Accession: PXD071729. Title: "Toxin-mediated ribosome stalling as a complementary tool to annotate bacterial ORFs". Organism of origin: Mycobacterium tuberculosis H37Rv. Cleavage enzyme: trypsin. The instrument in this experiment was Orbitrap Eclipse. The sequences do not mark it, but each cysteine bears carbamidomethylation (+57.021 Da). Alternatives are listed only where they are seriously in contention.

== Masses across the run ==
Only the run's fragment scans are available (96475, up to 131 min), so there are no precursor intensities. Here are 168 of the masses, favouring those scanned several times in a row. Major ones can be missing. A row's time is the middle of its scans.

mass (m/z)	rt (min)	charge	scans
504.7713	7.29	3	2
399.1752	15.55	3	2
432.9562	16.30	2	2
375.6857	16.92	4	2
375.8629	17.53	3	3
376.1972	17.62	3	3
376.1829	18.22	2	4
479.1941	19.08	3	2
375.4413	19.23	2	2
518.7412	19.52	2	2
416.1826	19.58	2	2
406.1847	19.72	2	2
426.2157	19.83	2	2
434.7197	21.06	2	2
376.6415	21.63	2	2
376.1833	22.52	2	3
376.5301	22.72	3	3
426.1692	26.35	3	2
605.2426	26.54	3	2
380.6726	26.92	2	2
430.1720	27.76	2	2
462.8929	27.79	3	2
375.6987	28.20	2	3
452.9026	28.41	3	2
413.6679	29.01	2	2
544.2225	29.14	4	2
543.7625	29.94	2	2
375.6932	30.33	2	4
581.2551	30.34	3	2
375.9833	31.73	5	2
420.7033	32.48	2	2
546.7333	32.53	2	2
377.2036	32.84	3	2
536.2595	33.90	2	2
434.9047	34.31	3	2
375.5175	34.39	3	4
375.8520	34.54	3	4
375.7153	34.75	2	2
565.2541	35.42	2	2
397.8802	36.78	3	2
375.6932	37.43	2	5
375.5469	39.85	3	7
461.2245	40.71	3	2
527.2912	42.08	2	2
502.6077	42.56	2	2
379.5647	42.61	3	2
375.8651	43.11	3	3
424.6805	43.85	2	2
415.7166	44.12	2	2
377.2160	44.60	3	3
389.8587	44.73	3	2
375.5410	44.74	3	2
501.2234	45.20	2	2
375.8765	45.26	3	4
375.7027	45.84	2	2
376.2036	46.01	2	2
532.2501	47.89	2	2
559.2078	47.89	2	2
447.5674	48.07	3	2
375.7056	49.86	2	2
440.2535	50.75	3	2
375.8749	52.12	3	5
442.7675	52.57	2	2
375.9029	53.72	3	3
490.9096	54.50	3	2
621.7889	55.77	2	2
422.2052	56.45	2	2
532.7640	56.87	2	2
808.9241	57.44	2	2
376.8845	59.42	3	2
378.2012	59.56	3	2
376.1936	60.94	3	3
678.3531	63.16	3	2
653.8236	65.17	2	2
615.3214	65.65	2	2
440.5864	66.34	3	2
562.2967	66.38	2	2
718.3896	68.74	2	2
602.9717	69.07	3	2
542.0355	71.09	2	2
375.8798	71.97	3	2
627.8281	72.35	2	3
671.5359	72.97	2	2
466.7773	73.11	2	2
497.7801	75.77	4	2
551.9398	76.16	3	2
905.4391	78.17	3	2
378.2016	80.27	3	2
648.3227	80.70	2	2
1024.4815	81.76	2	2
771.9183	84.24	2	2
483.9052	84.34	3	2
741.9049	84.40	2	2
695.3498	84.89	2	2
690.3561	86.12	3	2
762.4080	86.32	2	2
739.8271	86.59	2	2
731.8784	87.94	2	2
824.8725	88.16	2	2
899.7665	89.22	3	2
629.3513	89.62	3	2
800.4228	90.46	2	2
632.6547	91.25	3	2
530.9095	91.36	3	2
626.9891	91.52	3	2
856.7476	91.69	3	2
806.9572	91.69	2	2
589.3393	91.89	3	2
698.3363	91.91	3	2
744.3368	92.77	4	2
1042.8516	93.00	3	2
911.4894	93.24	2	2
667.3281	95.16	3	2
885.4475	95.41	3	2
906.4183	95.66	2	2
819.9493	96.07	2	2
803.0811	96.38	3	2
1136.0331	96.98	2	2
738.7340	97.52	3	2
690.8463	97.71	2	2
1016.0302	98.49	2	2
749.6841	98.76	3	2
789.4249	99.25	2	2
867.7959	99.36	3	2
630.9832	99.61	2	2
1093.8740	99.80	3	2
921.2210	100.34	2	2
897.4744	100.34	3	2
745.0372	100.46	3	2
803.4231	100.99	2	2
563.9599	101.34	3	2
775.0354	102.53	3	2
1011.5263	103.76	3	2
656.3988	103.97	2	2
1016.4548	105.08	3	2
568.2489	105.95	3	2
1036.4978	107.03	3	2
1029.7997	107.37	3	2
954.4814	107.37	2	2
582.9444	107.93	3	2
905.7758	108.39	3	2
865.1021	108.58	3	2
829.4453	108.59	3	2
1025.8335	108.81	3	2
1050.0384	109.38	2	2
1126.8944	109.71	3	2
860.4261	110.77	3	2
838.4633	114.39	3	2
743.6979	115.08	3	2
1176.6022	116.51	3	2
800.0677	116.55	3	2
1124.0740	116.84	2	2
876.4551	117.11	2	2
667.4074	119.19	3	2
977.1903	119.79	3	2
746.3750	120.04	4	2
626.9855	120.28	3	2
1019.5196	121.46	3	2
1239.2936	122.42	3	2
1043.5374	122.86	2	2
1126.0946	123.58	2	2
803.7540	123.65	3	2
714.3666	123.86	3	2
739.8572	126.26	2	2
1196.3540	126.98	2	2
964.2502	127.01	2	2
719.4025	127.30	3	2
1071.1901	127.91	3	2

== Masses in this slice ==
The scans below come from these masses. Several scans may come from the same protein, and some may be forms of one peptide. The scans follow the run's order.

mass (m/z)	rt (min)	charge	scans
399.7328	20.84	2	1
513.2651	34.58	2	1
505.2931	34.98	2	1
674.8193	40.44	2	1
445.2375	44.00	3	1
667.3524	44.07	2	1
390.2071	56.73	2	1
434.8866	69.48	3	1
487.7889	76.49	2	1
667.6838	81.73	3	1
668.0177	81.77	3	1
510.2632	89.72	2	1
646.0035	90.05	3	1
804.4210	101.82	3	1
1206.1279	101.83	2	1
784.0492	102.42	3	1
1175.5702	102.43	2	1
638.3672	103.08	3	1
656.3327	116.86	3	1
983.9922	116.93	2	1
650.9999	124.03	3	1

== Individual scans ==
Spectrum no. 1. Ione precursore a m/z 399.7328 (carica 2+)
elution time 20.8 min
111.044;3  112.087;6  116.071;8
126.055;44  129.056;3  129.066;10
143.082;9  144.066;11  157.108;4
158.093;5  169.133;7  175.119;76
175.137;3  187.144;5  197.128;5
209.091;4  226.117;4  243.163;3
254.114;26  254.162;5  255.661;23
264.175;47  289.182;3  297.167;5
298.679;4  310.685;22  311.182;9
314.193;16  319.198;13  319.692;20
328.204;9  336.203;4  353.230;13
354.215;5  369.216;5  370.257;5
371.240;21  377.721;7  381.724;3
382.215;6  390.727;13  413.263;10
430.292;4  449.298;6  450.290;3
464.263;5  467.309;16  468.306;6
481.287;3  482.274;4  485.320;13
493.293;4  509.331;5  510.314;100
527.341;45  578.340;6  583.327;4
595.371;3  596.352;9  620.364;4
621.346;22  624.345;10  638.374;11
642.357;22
Assignments:
175.12 → y1 +R
642.36 → y6
254.16 → b2 +RP
624.35 → b6
157.11 → y1-H2O
158.09 → y1-NH3
596.35 → a6
390.73 → p-H2O^2+
112.09 → imm R-NH3
Putative peptide: RPPVSSR [90%]

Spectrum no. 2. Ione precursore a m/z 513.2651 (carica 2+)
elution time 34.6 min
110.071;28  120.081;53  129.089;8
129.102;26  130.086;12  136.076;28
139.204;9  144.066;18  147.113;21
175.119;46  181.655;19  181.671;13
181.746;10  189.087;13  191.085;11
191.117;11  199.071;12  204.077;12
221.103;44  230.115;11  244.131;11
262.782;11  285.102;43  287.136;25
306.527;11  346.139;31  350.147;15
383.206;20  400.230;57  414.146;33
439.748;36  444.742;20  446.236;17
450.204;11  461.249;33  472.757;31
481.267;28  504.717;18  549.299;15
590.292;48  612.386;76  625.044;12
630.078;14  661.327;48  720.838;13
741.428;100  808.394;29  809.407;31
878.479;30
Assignments:
175.12 → y1 +R
400.23 → y4 +PGA
612.39 → y6 +VI
741.43 → y7 +E
878.48 → y8 +H
439.75 → y8^2+
285.10 → b2 +M[Oxidation]H
414.15 → b3 +E
383.21 → y4-NH3
221.10 → b2-CH4SO
350.15 → b3-CH4SO
481.27 → p-CH4SO^2+
110.07 → imm H
Putative peptide: M[Oxidation]HEVIPGAR [99%]

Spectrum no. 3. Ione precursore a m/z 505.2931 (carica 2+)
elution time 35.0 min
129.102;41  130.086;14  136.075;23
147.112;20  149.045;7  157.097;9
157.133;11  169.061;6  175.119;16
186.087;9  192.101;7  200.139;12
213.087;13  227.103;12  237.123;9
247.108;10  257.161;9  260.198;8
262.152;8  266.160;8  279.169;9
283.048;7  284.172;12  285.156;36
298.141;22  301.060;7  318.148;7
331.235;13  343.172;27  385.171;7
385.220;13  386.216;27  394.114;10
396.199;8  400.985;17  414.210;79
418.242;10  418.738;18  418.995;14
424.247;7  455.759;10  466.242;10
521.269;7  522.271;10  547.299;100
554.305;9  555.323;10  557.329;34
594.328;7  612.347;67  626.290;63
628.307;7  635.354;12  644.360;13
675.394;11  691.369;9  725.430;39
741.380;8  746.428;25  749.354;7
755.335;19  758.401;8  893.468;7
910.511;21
Assignments:
147.11 → y1 +K
284.17 → y2 +H
385.22 → y3 +T
555.32 → y5 +GI
612.35 → y6 +G
725.43 → y7 +I
910.51 → y9 +GQ
455.76 → y9^2+
157.10 → b2 +VG
285.16 → b3 +Q
130.09 → y1-NH3
266.16 → y2-H2O
418.24 → y8-H2O^2+
418.74 → y8-NH3^2+
129.10 → a2
257.16 → a3
Putative peptide: VGQIGGITHK [99%]

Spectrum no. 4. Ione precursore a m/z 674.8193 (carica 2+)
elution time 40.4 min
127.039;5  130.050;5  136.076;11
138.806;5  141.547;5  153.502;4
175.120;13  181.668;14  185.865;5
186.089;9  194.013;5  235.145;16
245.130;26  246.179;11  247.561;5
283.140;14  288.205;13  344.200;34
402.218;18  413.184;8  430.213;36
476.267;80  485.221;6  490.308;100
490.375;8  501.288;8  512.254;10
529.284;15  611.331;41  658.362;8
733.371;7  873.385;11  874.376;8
Assignments:
175.12 → y1 +R
476.27 → y4 +PGF
733.37 → y7 +AAD
873.39 → b8
245.13 → b2-H2O
235.15 → a2
136.08 → imm Y
Putative peptide: YVESHAADPGFR [85%]; something else [15%]

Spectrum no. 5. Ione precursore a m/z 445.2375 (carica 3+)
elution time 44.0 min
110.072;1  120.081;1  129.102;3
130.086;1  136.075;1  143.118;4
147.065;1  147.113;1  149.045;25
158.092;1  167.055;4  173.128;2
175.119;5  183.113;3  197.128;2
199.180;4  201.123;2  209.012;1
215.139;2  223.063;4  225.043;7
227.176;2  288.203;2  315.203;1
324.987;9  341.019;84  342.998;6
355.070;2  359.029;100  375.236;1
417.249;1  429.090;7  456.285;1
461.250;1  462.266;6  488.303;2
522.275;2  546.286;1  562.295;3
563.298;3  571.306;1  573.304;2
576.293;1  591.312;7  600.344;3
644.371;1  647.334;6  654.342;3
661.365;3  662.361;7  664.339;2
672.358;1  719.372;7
Assignments:
175.12 → y1 +R
288.20 → y2 +L
375.24 → y3 +S
462.27 → y4 +S
591.31 → y5 +E
456.29 → b4
571.31 → b5 +D
672.36 → b6 +T
158.09 → y1-NH3
573.30 → y5-H2O
654.34 → b6-H2O
Putative peptide: KVLDDTAESSLR [90%]

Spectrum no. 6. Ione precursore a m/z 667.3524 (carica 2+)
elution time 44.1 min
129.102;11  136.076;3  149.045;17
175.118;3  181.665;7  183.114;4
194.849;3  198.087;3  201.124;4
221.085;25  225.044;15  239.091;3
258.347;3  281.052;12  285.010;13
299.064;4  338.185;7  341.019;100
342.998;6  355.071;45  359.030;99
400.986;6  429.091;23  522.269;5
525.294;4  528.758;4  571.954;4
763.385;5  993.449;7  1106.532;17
Assignments:
175.12 → y1 +R
763.39 → y7
993.45 → y9 +DD
1106.53 → y10 +L
Putative peptide: KVLDDTAESSLR [90%]

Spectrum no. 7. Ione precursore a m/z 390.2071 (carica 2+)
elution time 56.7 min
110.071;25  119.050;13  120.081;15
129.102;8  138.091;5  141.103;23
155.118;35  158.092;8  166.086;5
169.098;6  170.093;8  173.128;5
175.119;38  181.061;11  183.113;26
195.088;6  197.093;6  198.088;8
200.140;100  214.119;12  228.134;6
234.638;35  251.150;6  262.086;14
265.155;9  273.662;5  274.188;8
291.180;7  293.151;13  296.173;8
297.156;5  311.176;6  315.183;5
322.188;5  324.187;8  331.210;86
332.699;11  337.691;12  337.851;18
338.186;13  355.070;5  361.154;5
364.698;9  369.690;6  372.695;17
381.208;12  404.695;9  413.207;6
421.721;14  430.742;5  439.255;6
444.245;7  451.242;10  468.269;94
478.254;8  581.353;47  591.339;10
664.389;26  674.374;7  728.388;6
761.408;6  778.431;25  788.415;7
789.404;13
Assignments: no assignments
Putative peptide: no confident match

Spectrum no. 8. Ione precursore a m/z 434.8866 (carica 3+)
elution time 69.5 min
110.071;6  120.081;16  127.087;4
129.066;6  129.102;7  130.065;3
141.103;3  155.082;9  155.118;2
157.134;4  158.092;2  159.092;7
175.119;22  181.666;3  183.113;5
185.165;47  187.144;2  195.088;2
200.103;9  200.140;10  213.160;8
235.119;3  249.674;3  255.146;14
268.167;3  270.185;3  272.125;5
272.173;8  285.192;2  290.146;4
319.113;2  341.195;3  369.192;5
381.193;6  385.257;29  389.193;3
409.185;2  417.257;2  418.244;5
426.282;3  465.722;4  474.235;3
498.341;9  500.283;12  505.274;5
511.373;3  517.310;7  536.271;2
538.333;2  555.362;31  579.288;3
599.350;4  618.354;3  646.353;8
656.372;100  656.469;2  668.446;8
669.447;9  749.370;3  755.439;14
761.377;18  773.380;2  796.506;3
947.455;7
Assignments:
175.12 → y1 +R
290.15 → y2 +D
418.24 → y3 +K
517.31 → y4 +V
646.35 → y5 +E
761.38 → y6 +D
381.19 → y6^2+
947.46 → y7 +W
474.24 → y7^2+
129.07 → b2 +GA
158.09 → y1-NH3
500.28 → y4-NH3
465.72 → y7-NH3^2+
579.29 → y9-NH3^2+
159.09 → imm W
Putative peptide: GANLWDEVKDR [99%]
Another precursor seems to contribute: LVGVDLPR (2+), giving b2 213.16, y2 272.17, y3 385.26, y5 599.35, y6 656.37, y7 755.44

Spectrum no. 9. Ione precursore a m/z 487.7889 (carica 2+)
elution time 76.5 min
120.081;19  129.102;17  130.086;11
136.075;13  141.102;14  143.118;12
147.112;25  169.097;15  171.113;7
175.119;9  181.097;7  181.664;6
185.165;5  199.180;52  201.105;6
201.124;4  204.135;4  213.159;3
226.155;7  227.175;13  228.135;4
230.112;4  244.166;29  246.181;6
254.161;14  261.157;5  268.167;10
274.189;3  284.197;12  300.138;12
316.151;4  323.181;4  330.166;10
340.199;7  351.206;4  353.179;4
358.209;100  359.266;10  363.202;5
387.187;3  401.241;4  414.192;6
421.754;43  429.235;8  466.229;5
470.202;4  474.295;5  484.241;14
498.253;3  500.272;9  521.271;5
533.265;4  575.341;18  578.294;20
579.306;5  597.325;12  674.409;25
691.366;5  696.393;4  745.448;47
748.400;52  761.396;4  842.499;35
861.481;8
Assignments:
147.11 → y1 +K
204.14 → y2 +G
261.16 → y3 +G
358.21 → y4 +P
521.27 → y5 +Y
578.29 → y6 +G
748.40 → y8 +GL
861.48 → y9 +L
227.18 → b2 +LL
284.20 → b3 +G
129.10 → y1-H2O
130.09 → y1-NH3
340.20 → y4-H2O
199.18 → a2
228.14 → internal GLG
136.08 → imm Y
Putative peptide: LLGLGYPGGK [99%]
Another precursor seems to contribute: MPAVTDLVK (2+), giving y2 246.18, b3 300.14, y3 359.27, y4 474.30, y5 575.34, y6 674.41, y7 745.45, y8 842.50

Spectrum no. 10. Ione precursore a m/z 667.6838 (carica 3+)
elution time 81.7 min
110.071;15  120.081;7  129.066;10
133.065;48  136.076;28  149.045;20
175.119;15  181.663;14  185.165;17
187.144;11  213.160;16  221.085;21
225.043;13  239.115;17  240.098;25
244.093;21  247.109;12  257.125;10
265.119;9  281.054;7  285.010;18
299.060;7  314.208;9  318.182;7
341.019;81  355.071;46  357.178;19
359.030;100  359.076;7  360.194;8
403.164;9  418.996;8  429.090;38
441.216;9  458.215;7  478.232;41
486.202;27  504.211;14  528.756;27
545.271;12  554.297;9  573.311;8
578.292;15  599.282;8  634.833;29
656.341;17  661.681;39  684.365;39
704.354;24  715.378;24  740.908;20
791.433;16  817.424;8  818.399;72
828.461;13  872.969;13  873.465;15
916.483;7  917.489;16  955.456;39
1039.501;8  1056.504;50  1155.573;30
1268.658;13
Assignments:
175.12 → y1 +R
573.31 → y5
704.35 → y6 +M
818.40 → y7 +N
955.46 → y8 +H
478.23 → y8^2+
1056.50 → y9 +T
528.76 → y9^2+
1155.57 → y10 +V
578.29 → y10^2+
1268.66 → y11 +I
634.83 → y11^2+
684.37 → y12^2+ +V
740.91 → y13^2+ +I
791.43 → y14^2+ +T
872.97 → y15^2+ +Y
257.13 → b2 +QQ
239.12 → b2-H2O
240.10 → b2-NH3
403.16 → b3-NH3
504.21 → b4-NH3
715.38 → b6-H2O
828.46 → b7-H2O
661.68 → p-H2O^3+
185.17 → internal IV-CO
213.16 → internal IV
247.11 → internal YT-H2O
265.12 → internal YT
314.21 → internal TIV
110.07 → imm H
136.08 → imm Y
873.47 → y15^2+ isotope
Putative peptide: QQYTIVIVTHNMQQAAR [99%]

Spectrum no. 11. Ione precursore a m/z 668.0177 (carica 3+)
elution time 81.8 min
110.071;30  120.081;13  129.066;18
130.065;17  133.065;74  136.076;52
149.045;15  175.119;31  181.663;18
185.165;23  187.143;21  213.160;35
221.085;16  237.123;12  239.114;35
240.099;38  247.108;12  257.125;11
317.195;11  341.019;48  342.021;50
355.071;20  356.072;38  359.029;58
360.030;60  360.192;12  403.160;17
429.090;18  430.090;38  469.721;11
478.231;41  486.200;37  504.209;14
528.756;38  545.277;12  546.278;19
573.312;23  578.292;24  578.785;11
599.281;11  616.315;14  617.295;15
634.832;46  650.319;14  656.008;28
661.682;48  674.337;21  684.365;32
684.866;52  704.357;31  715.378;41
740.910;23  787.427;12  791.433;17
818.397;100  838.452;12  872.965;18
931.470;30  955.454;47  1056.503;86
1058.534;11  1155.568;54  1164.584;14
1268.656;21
Assignments:
175.12 → y1 +R
317.20 → y3 +AA
573.31 → y5 +QQ
704.36 → y6 +M
818.40 → y7 +N
955.45 → y8 +H
478.23 → y8^2+
1056.50 → y9 +T
528.76 → y9^2+
1155.57 → y10 +V
578.29 → y10^2+
1268.66 → y11 +I
634.83 → y11^2+
684.37 → y12^2+ +V
740.91 → y13^2+ +I
791.43 → y14^2+ +T
872.97 → y15^2+ +Y
257.13 → b2 +QQ
469.72 → y8-NH3^2+
239.11 → b2-H2O
240.10 → b2-NH3
403.16 → b3-NH3
504.21 → b4-NH3
616.32 → b5-H2O
617.30 → b5-NH3
715.38 → b6-H2O
661.68 → p-H2O^3+
185.17 → internal IV-CO
213.16 → internal IV
110.07 → imm H
136.08 → imm Y
684.87 → y12^2+ isotope
Putative peptide: QQYTIVIVTHNMQQAAR selected as M+1 [99%]

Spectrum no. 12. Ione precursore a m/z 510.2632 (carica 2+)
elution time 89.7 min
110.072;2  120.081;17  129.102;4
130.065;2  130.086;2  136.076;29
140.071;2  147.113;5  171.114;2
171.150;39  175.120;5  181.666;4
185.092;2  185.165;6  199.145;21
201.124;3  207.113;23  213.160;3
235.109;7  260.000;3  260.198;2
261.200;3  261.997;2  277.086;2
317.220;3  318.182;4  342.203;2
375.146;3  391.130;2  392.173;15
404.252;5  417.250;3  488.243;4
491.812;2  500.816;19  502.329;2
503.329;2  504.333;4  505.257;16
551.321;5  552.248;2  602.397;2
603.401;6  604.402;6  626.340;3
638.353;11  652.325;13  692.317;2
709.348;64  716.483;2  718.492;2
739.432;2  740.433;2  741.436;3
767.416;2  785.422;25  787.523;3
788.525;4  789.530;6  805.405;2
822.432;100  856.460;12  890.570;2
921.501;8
Assignments:
147.11 → y1 +K
260.20 → y2 +L
317.22 → y3 +G
404.25 → y4 +S
551.32 → y5 +F
638.35 → y6 +S
785.42 → y7 +F
856.46 → y8 +A
235.11 → b2 +YA
129.10 → y1-H2O
130.09 → y1-NH3
767.42 → y7-H2O
207.11 → a2
120.08 → imm F
136.08 → imm Y
Putative peptide: YAFSFSGLK [99%]
Another precursor seems to contribute: VVLGFLGCR (2+), giving y1 175.12, b2 199.15, y3 392.17, y4 505.26, y5 652.33, y6 709.35, y7 822.43, y8 921.50

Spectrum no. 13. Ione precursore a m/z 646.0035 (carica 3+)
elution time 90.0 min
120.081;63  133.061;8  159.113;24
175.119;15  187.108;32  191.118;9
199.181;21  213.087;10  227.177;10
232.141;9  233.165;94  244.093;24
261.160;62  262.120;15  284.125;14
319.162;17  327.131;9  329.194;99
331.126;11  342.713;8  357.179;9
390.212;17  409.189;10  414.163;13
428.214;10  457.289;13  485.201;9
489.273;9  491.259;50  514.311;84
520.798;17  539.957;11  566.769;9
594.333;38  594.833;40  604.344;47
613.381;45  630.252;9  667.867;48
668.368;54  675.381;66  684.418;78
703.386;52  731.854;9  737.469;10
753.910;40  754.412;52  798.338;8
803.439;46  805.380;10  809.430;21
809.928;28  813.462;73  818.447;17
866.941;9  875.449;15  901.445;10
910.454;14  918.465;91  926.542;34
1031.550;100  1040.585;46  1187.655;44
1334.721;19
Assignments:
175.12 → y1 +R
232.14 → y2 +G
329.19 → y3 +P
457.29 → y4 +K
514.31 → y5 +G
613.38 → y6 +V
684.42 → y7 +A
342.71 → y7^2+
813.46 → y8 +E
926.54 → y9 +L
1040.59 → y10 +N
520.80 → y10^2+
1187.66 → y11 +F
594.33 → y11^2+
1334.72 → y12 +F
667.87 → y12^2+
703.39 → y13^2+ +A
753.91 → y14^2+ +T
875.45 → y16^2+ +DQ
187.11 → b2 +VS
809.43 → y15-NH3^2+
866.94 → y16-NH3^2+
910.45 → y17-NH3^2+
284.13 → b3-H2O
159.11 → a2
244.09 → internal DQ
262.12 → internal FN
331.13 → internal SDQ
357.18 → internal NLE
409.19 → internal FFN
428.21 → internal NLEA
120.08 → imm F
594.83 → y11^2+ isotope
668.37 → y12^2+ isotope
754.41 → y14^2+ isotope
809.93 → y15-NH3^2+ isotope
Putative peptide: VSDQTAFFNLEAVGKPGR [99%]
Another precursor seems to contribute: FLLDQAITSAGR (2+), giving b2 261.16, y4 390.21, b4 489.27, y5 491.26, y6 604.34, y7 675.38, y8 803.44, y9 918.47, y10 1031.55

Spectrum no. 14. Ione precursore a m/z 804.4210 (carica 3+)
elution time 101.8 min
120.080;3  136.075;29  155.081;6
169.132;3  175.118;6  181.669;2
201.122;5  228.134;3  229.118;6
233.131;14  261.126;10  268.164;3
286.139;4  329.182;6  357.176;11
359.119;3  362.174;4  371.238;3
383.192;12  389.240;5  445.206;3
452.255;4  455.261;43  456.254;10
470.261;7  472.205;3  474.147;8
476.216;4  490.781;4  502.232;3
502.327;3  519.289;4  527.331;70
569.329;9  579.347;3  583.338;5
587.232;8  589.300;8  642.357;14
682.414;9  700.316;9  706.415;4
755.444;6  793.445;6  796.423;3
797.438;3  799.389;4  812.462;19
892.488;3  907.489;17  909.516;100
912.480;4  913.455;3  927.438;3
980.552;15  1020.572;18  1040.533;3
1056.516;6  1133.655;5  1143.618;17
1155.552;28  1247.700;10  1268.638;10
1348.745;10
Assignments:
175.12 → y1 +R
527.33 → y5
642.36 → y6 +D
755.44 → y7 +I
812.46 → y8 +G
909.52 → y9 +P
455.26 → y9^2+
980.55 → y10 +A
490.78 → y10^2+
1143.62 → y11 +Y
229.12 → b2 +VE
286.14 → b3 +G
357.18 → b4 +A
569.33 → b6 +VL
682.41 → b7 +L
797.44 → b8 +D
1040.53 → b10 +DQ
1155.55 → b11 +D
1268.64 → b12 +I
892.49 → y9-NH3
799.39 → y15-NH3^2+
913.46 → y17-NH3^2+
201.12 → a2
329.18 → a4
155.08 → internal PG
228.13 → internal GAV
268.16 → internal PGI
359.12 → internal DDQ
383.19 → internal PGID
472.21 → internal LDDQ
474.15 → internal DDQD
136.08 → imm Y
Putative peptide: VEGAVLLDDQDIYAPGIDPVGVR [99%]

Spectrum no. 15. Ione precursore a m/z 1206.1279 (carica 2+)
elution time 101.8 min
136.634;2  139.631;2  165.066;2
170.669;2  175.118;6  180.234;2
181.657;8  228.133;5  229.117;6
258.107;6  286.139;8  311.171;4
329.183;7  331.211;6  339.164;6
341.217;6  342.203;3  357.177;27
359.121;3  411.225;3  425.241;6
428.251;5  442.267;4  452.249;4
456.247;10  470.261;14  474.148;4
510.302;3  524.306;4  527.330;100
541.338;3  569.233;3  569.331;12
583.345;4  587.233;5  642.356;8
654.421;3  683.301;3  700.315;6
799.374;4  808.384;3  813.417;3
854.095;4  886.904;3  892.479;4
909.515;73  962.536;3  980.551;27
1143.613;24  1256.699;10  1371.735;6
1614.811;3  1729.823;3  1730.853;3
Same neutral mass as scan 14, in a different charge state and at about the same time. Shared peaks include that scan's b4, b6, y1, y5, y6, y9, y10 and y11.
Assignments:
175.12 → y1 +R
331.21 → y3 +GV
527.33 → y5 +PV
642.36 → y6 +D
909.52 → y9 +PGI
980.55 → y10 +A
1143.61 → y11 +Y
1256.70 → y12 +I
1371.74 → y13 +D
1614.81 → y15 +DQ
1729.82 → y16 +D
229.12 → b2 +VE
286.14 → b3 +G
357.18 → b4 +A
456.25 → b5 +V
569.33 → b6 +L
510.30 → y5-NH3
962.54 → y10-H2O
339.16 → b4-H2O
329.18 → a4
428.25 → a5
541.34 → a6
228.13 → internal GAV
258.11 → internal EGA
341.22 → internal GAVL
342.20 → internal LLD
359.12 → internal DDQ
425.24 → internal IDPV
474.15 → internal DDQD
Putative peptide: VEGAVLLDDQDIYAPGIDPVGVR [99%]

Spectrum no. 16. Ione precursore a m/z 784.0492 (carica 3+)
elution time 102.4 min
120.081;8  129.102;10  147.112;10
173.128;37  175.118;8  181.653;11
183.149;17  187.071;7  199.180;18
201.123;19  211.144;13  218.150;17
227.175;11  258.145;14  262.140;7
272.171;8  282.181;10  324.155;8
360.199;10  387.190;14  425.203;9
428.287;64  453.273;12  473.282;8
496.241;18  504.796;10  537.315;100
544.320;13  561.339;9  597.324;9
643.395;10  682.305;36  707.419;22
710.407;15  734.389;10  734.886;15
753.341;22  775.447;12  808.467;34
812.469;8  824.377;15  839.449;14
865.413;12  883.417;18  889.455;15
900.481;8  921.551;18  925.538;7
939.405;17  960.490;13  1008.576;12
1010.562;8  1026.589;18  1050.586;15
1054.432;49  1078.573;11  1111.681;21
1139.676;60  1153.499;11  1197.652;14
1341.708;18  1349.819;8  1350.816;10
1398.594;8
Assignments:
147.11 → y1 +K
262.14 → y2 +D
425.20 → y3 +Y
496.24 → y4 +A
682.31 → y6 +GE
753.34 → y7 +A
824.38 → y8 +A
939.41 → y9 +D
1054.43 → y10 +D
1153.50 → y11 +V
1398.59 → y14 +GST
201.12 → b2 +SL
258.15 → b3 +G
387.19 → b4 +E
597.32 → b6 +PI
710.41 → b7 +I
839.45 → b8 +E
129.10 → y1-H2O
1078.57 → b11-H2O
173.13 → a2
453.27 → internal EPII
Putative peptide: SLGEPIIELGSTVDDAAGEAYDK [99%]

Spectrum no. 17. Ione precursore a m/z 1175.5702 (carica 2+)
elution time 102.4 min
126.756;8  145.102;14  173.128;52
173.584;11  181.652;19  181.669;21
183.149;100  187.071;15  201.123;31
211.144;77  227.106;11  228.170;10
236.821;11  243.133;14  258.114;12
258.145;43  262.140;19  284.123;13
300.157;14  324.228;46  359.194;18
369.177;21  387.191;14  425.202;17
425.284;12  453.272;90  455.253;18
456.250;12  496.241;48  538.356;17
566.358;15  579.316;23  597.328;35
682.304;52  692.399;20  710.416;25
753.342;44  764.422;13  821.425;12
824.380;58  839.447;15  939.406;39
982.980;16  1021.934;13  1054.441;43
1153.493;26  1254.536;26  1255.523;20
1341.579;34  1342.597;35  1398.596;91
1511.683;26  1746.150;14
Same neutral mass as scan 16, at another charge and at about the same time. Shared peaks include that scan's y4, y6, y7, y8, y9, y10, y11 and y14.
Assignments:
262.14 → y2 +DK
425.20 → y3 +Y
496.24 → y4 +A
682.30 → y6 +GE
753.34 → y7 +A
824.38 → y8 +A
939.41 → y9 +D
1054.44 → y10 +D
1153.49 → y11 +V
1254.54 → y12 +T
1341.58 → y13 +S
1398.60 → y14 +G
1511.68 → y15 +L
201.12 → b2 +SL
258.15 → b3 +G
387.19 → b4 +E
597.33 → b6 +PI
710.42 → b7 +I
839.45 → b8 +E
369.18 → b4-H2O
579.32 → b6-H2O
692.40 → b7-H2O
173.13 → a2
359.19 → a4
183.15 → internal PI-CO
187.07 → internal GE
211.14 → internal PI
243.13 → internal IE
284.12 → internal GEP
300.16 → internal LGE
324.23 → internal PII
453.27 → internal EPII
566.36 → internal PIIEL
Putative peptide: SLGEPIIELGSTVDDAAGEAYDK [99%]

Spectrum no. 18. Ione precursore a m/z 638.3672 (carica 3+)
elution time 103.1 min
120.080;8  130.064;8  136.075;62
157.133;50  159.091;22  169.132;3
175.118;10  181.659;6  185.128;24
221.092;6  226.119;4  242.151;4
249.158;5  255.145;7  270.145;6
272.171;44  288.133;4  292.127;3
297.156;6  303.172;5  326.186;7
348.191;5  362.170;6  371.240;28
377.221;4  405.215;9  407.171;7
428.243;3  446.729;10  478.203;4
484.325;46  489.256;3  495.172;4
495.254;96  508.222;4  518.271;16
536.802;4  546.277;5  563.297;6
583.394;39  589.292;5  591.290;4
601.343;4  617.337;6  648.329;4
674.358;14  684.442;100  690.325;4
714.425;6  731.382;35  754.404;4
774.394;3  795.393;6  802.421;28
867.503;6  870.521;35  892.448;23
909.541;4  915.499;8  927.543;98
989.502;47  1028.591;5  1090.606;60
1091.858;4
Assignments:
175.12 → y1 +R
518.27 → y5
617.34 → y6 +V
674.36 → y7 +G
731.38 → y8 +G
802.42 → y9 +A
915.50 → y10 +I
1028.59 → y11 +L
428.24 → b5
226.12 → b3-H2O
297.16 → b4-H2O
754.40 → b9-H2O
867.50 → b10-H2O
Putative peptide: AATALGVSTLLIAGGVAANSR [90%]
Another precursor seems to contribute: ALYGWTVLVPR (2+), giving b2 185.13, y2 272.17, b3 348.19, y3 371.24, b4 405.22, y4 484.33, y5 583.39, b5 591.29, y6 684.44, y7 870.52, y8 927.54, y9 1090.61

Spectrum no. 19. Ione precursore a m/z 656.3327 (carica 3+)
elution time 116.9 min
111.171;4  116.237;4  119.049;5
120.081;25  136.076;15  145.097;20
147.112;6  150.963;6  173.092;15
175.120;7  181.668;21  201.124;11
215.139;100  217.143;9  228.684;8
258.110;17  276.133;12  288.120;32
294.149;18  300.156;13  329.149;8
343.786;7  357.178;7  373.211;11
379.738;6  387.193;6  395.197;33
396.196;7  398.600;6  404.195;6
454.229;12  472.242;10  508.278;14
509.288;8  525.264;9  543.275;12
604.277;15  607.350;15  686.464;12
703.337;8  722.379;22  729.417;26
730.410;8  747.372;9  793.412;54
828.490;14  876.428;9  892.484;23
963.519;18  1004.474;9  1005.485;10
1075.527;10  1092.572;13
Assignments:
147.11 → y1 +K
294.15 → y2 +M[Oxidation]
395.20 → y3 +T
508.28 → y4 +L
607.35 → y5 +V
722.38 → y6 +D
793.41 → y7 +A
892.48 → y8 +V
963.52 → y9 +A
1092.57 → y10 +E
173.09 → b2 +TA
288.12 → b3 +D
472.24 → b5 +IA
543.28 → b6 +A
747.37 → b8 +GF
1004.47 → b10 +QE
1075.53 → b11 +A
729.42 → y7-CH4SO
828.49 → y8-CH4SO
454.23 → b5-H2O
525.26 → b6-H2O
145.10 → a2
215.14 → internal LT
258.11 → internal QE
276.13 → internal FQ
300.16 → internal ADI
329.15 → internal QEA
357.18 → internal AVAD
404.20 → internal AGFQ
120.08 → imm F
1005.49 → b10 isotope
Putative peptide: TADIAAGFQEAVADVLTM[Oxidation]K [99%]

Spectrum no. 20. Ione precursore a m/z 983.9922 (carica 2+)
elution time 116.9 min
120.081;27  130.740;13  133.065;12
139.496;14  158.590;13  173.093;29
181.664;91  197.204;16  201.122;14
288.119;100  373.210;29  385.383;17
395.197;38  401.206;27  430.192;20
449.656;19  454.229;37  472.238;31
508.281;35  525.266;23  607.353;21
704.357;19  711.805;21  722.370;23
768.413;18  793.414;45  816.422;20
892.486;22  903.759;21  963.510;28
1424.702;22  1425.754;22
The same neutral mass as scan 19, at another charge and at about the same time. The peaks in common include scan 19's b5, y3, y4, y5, y6, y7, y8 and y9.
Assignments:
395.20 → y3 +TM[Oxidation]K
508.28 → y4 +L
607.35 → y5 +V
722.37 → y6 +D
793.41 → y7 +A
892.49 → y8 +V
963.51 → y9 +A
1424.70 → y13
173.09 → b2 +TA
288.12 → b3 +D
401.21 → b4 +I
472.24 → b5 +A
704.36 → y6-H2O
454.23 → b5-H2O
525.27 → b6-H2O
373.21 → a4
120.08 → imm F
Putative peptide: TADIAAGFQEAVADVLTM[Oxidation]K [99%]

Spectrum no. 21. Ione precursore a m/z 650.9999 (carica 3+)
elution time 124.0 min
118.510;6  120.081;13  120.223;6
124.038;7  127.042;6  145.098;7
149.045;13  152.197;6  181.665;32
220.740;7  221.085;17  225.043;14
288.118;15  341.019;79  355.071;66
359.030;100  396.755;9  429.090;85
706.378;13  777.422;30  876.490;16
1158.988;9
Compared with scan 20, the neutral mass is about 15.99 Da lighter. Shared peaks include that scan's b3. Moved by the same mass: that scan's y6 to 706.38, y7 to 777.42, y8 to 876.49.
Assignments:
706.38 → y6
777.42 → y7 +A
876.49 → y8 +V
288.12 → b3 +TAD
145.10 → a2
120.08 → imm F
Putative peptide: TADIAAGFQEAVADVLTMK [60%]; something else [40%]

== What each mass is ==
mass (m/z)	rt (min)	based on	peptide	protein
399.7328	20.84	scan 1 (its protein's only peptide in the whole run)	RPPVSSR	Uncharacterized protein (A0A655J2U6) (rests on one peptide)
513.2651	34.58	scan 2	M[Oxidation]HEVIPGAR	pstB1
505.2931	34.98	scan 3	VGQIGGITHK	endopeptidase La (O53340)
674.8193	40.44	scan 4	YVESHAADPGFR	tsaD
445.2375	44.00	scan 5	KVLDDTAESSLR	pstB1
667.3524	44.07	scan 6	KVLDDTAESSLR	pstB1
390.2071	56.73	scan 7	no label	-
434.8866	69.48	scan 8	GANLWDEVKDR	pstB1
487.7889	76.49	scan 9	LLGLGYPGGK	tsaD
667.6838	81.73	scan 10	QQYTIVIVTHNMQQAAR	pstB1
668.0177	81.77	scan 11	QQYTIVIVTHNMQQAAR selected as M+1	pstB1
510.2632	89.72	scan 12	YAFSFSGLK	tsaD
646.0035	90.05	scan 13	VSDQTAFFNLEAVGKPGR	pstB1
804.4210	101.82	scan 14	VEGAVLLDDQDIYAPGIDPVGVR	pstB1
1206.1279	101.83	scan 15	VEGAVLLDDQDIYAPGIDPVGVR	pstB1
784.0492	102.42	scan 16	SLGEPIIELGSTVDDAAGEAYDK	tsaD
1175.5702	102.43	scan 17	SLGEPIIELGSTVDDAAGEAYDK	tsaD
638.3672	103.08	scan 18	AATALGVSTLLIAGGVAANSR	tsaD
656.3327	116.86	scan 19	TADIAAGFQEAVADVLTM[Oxidation]K	tsaD
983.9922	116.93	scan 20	TADIAAGFQEAVADVLTM[Oxidation]K	tsaD
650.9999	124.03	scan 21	TADIAAGFQEAVADVLTMK (uncertain)	tsaD, if the peptide is right

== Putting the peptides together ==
- Scans 2, 5, 6, 8, 10, 11, 13, 14 and 15: 6 peptides of Phosphate import ATP-binding protein PstB 1 (pstB1, P9WQL1). These scans cover residues 53-84, 119-141 and 196-230 of its 258 residues.
- Scans 4, 9, 12, 16, 17, 18, 19 and 20: 6 peptides of tRNA N6-adenosine threonylcarbamoyltransferase (tsaD, P9WHT7). These scans cover residues 149-171, 175-184, 212-220, 226-256 and 260-280 of its 344 residues. Scan 21 may belong here too.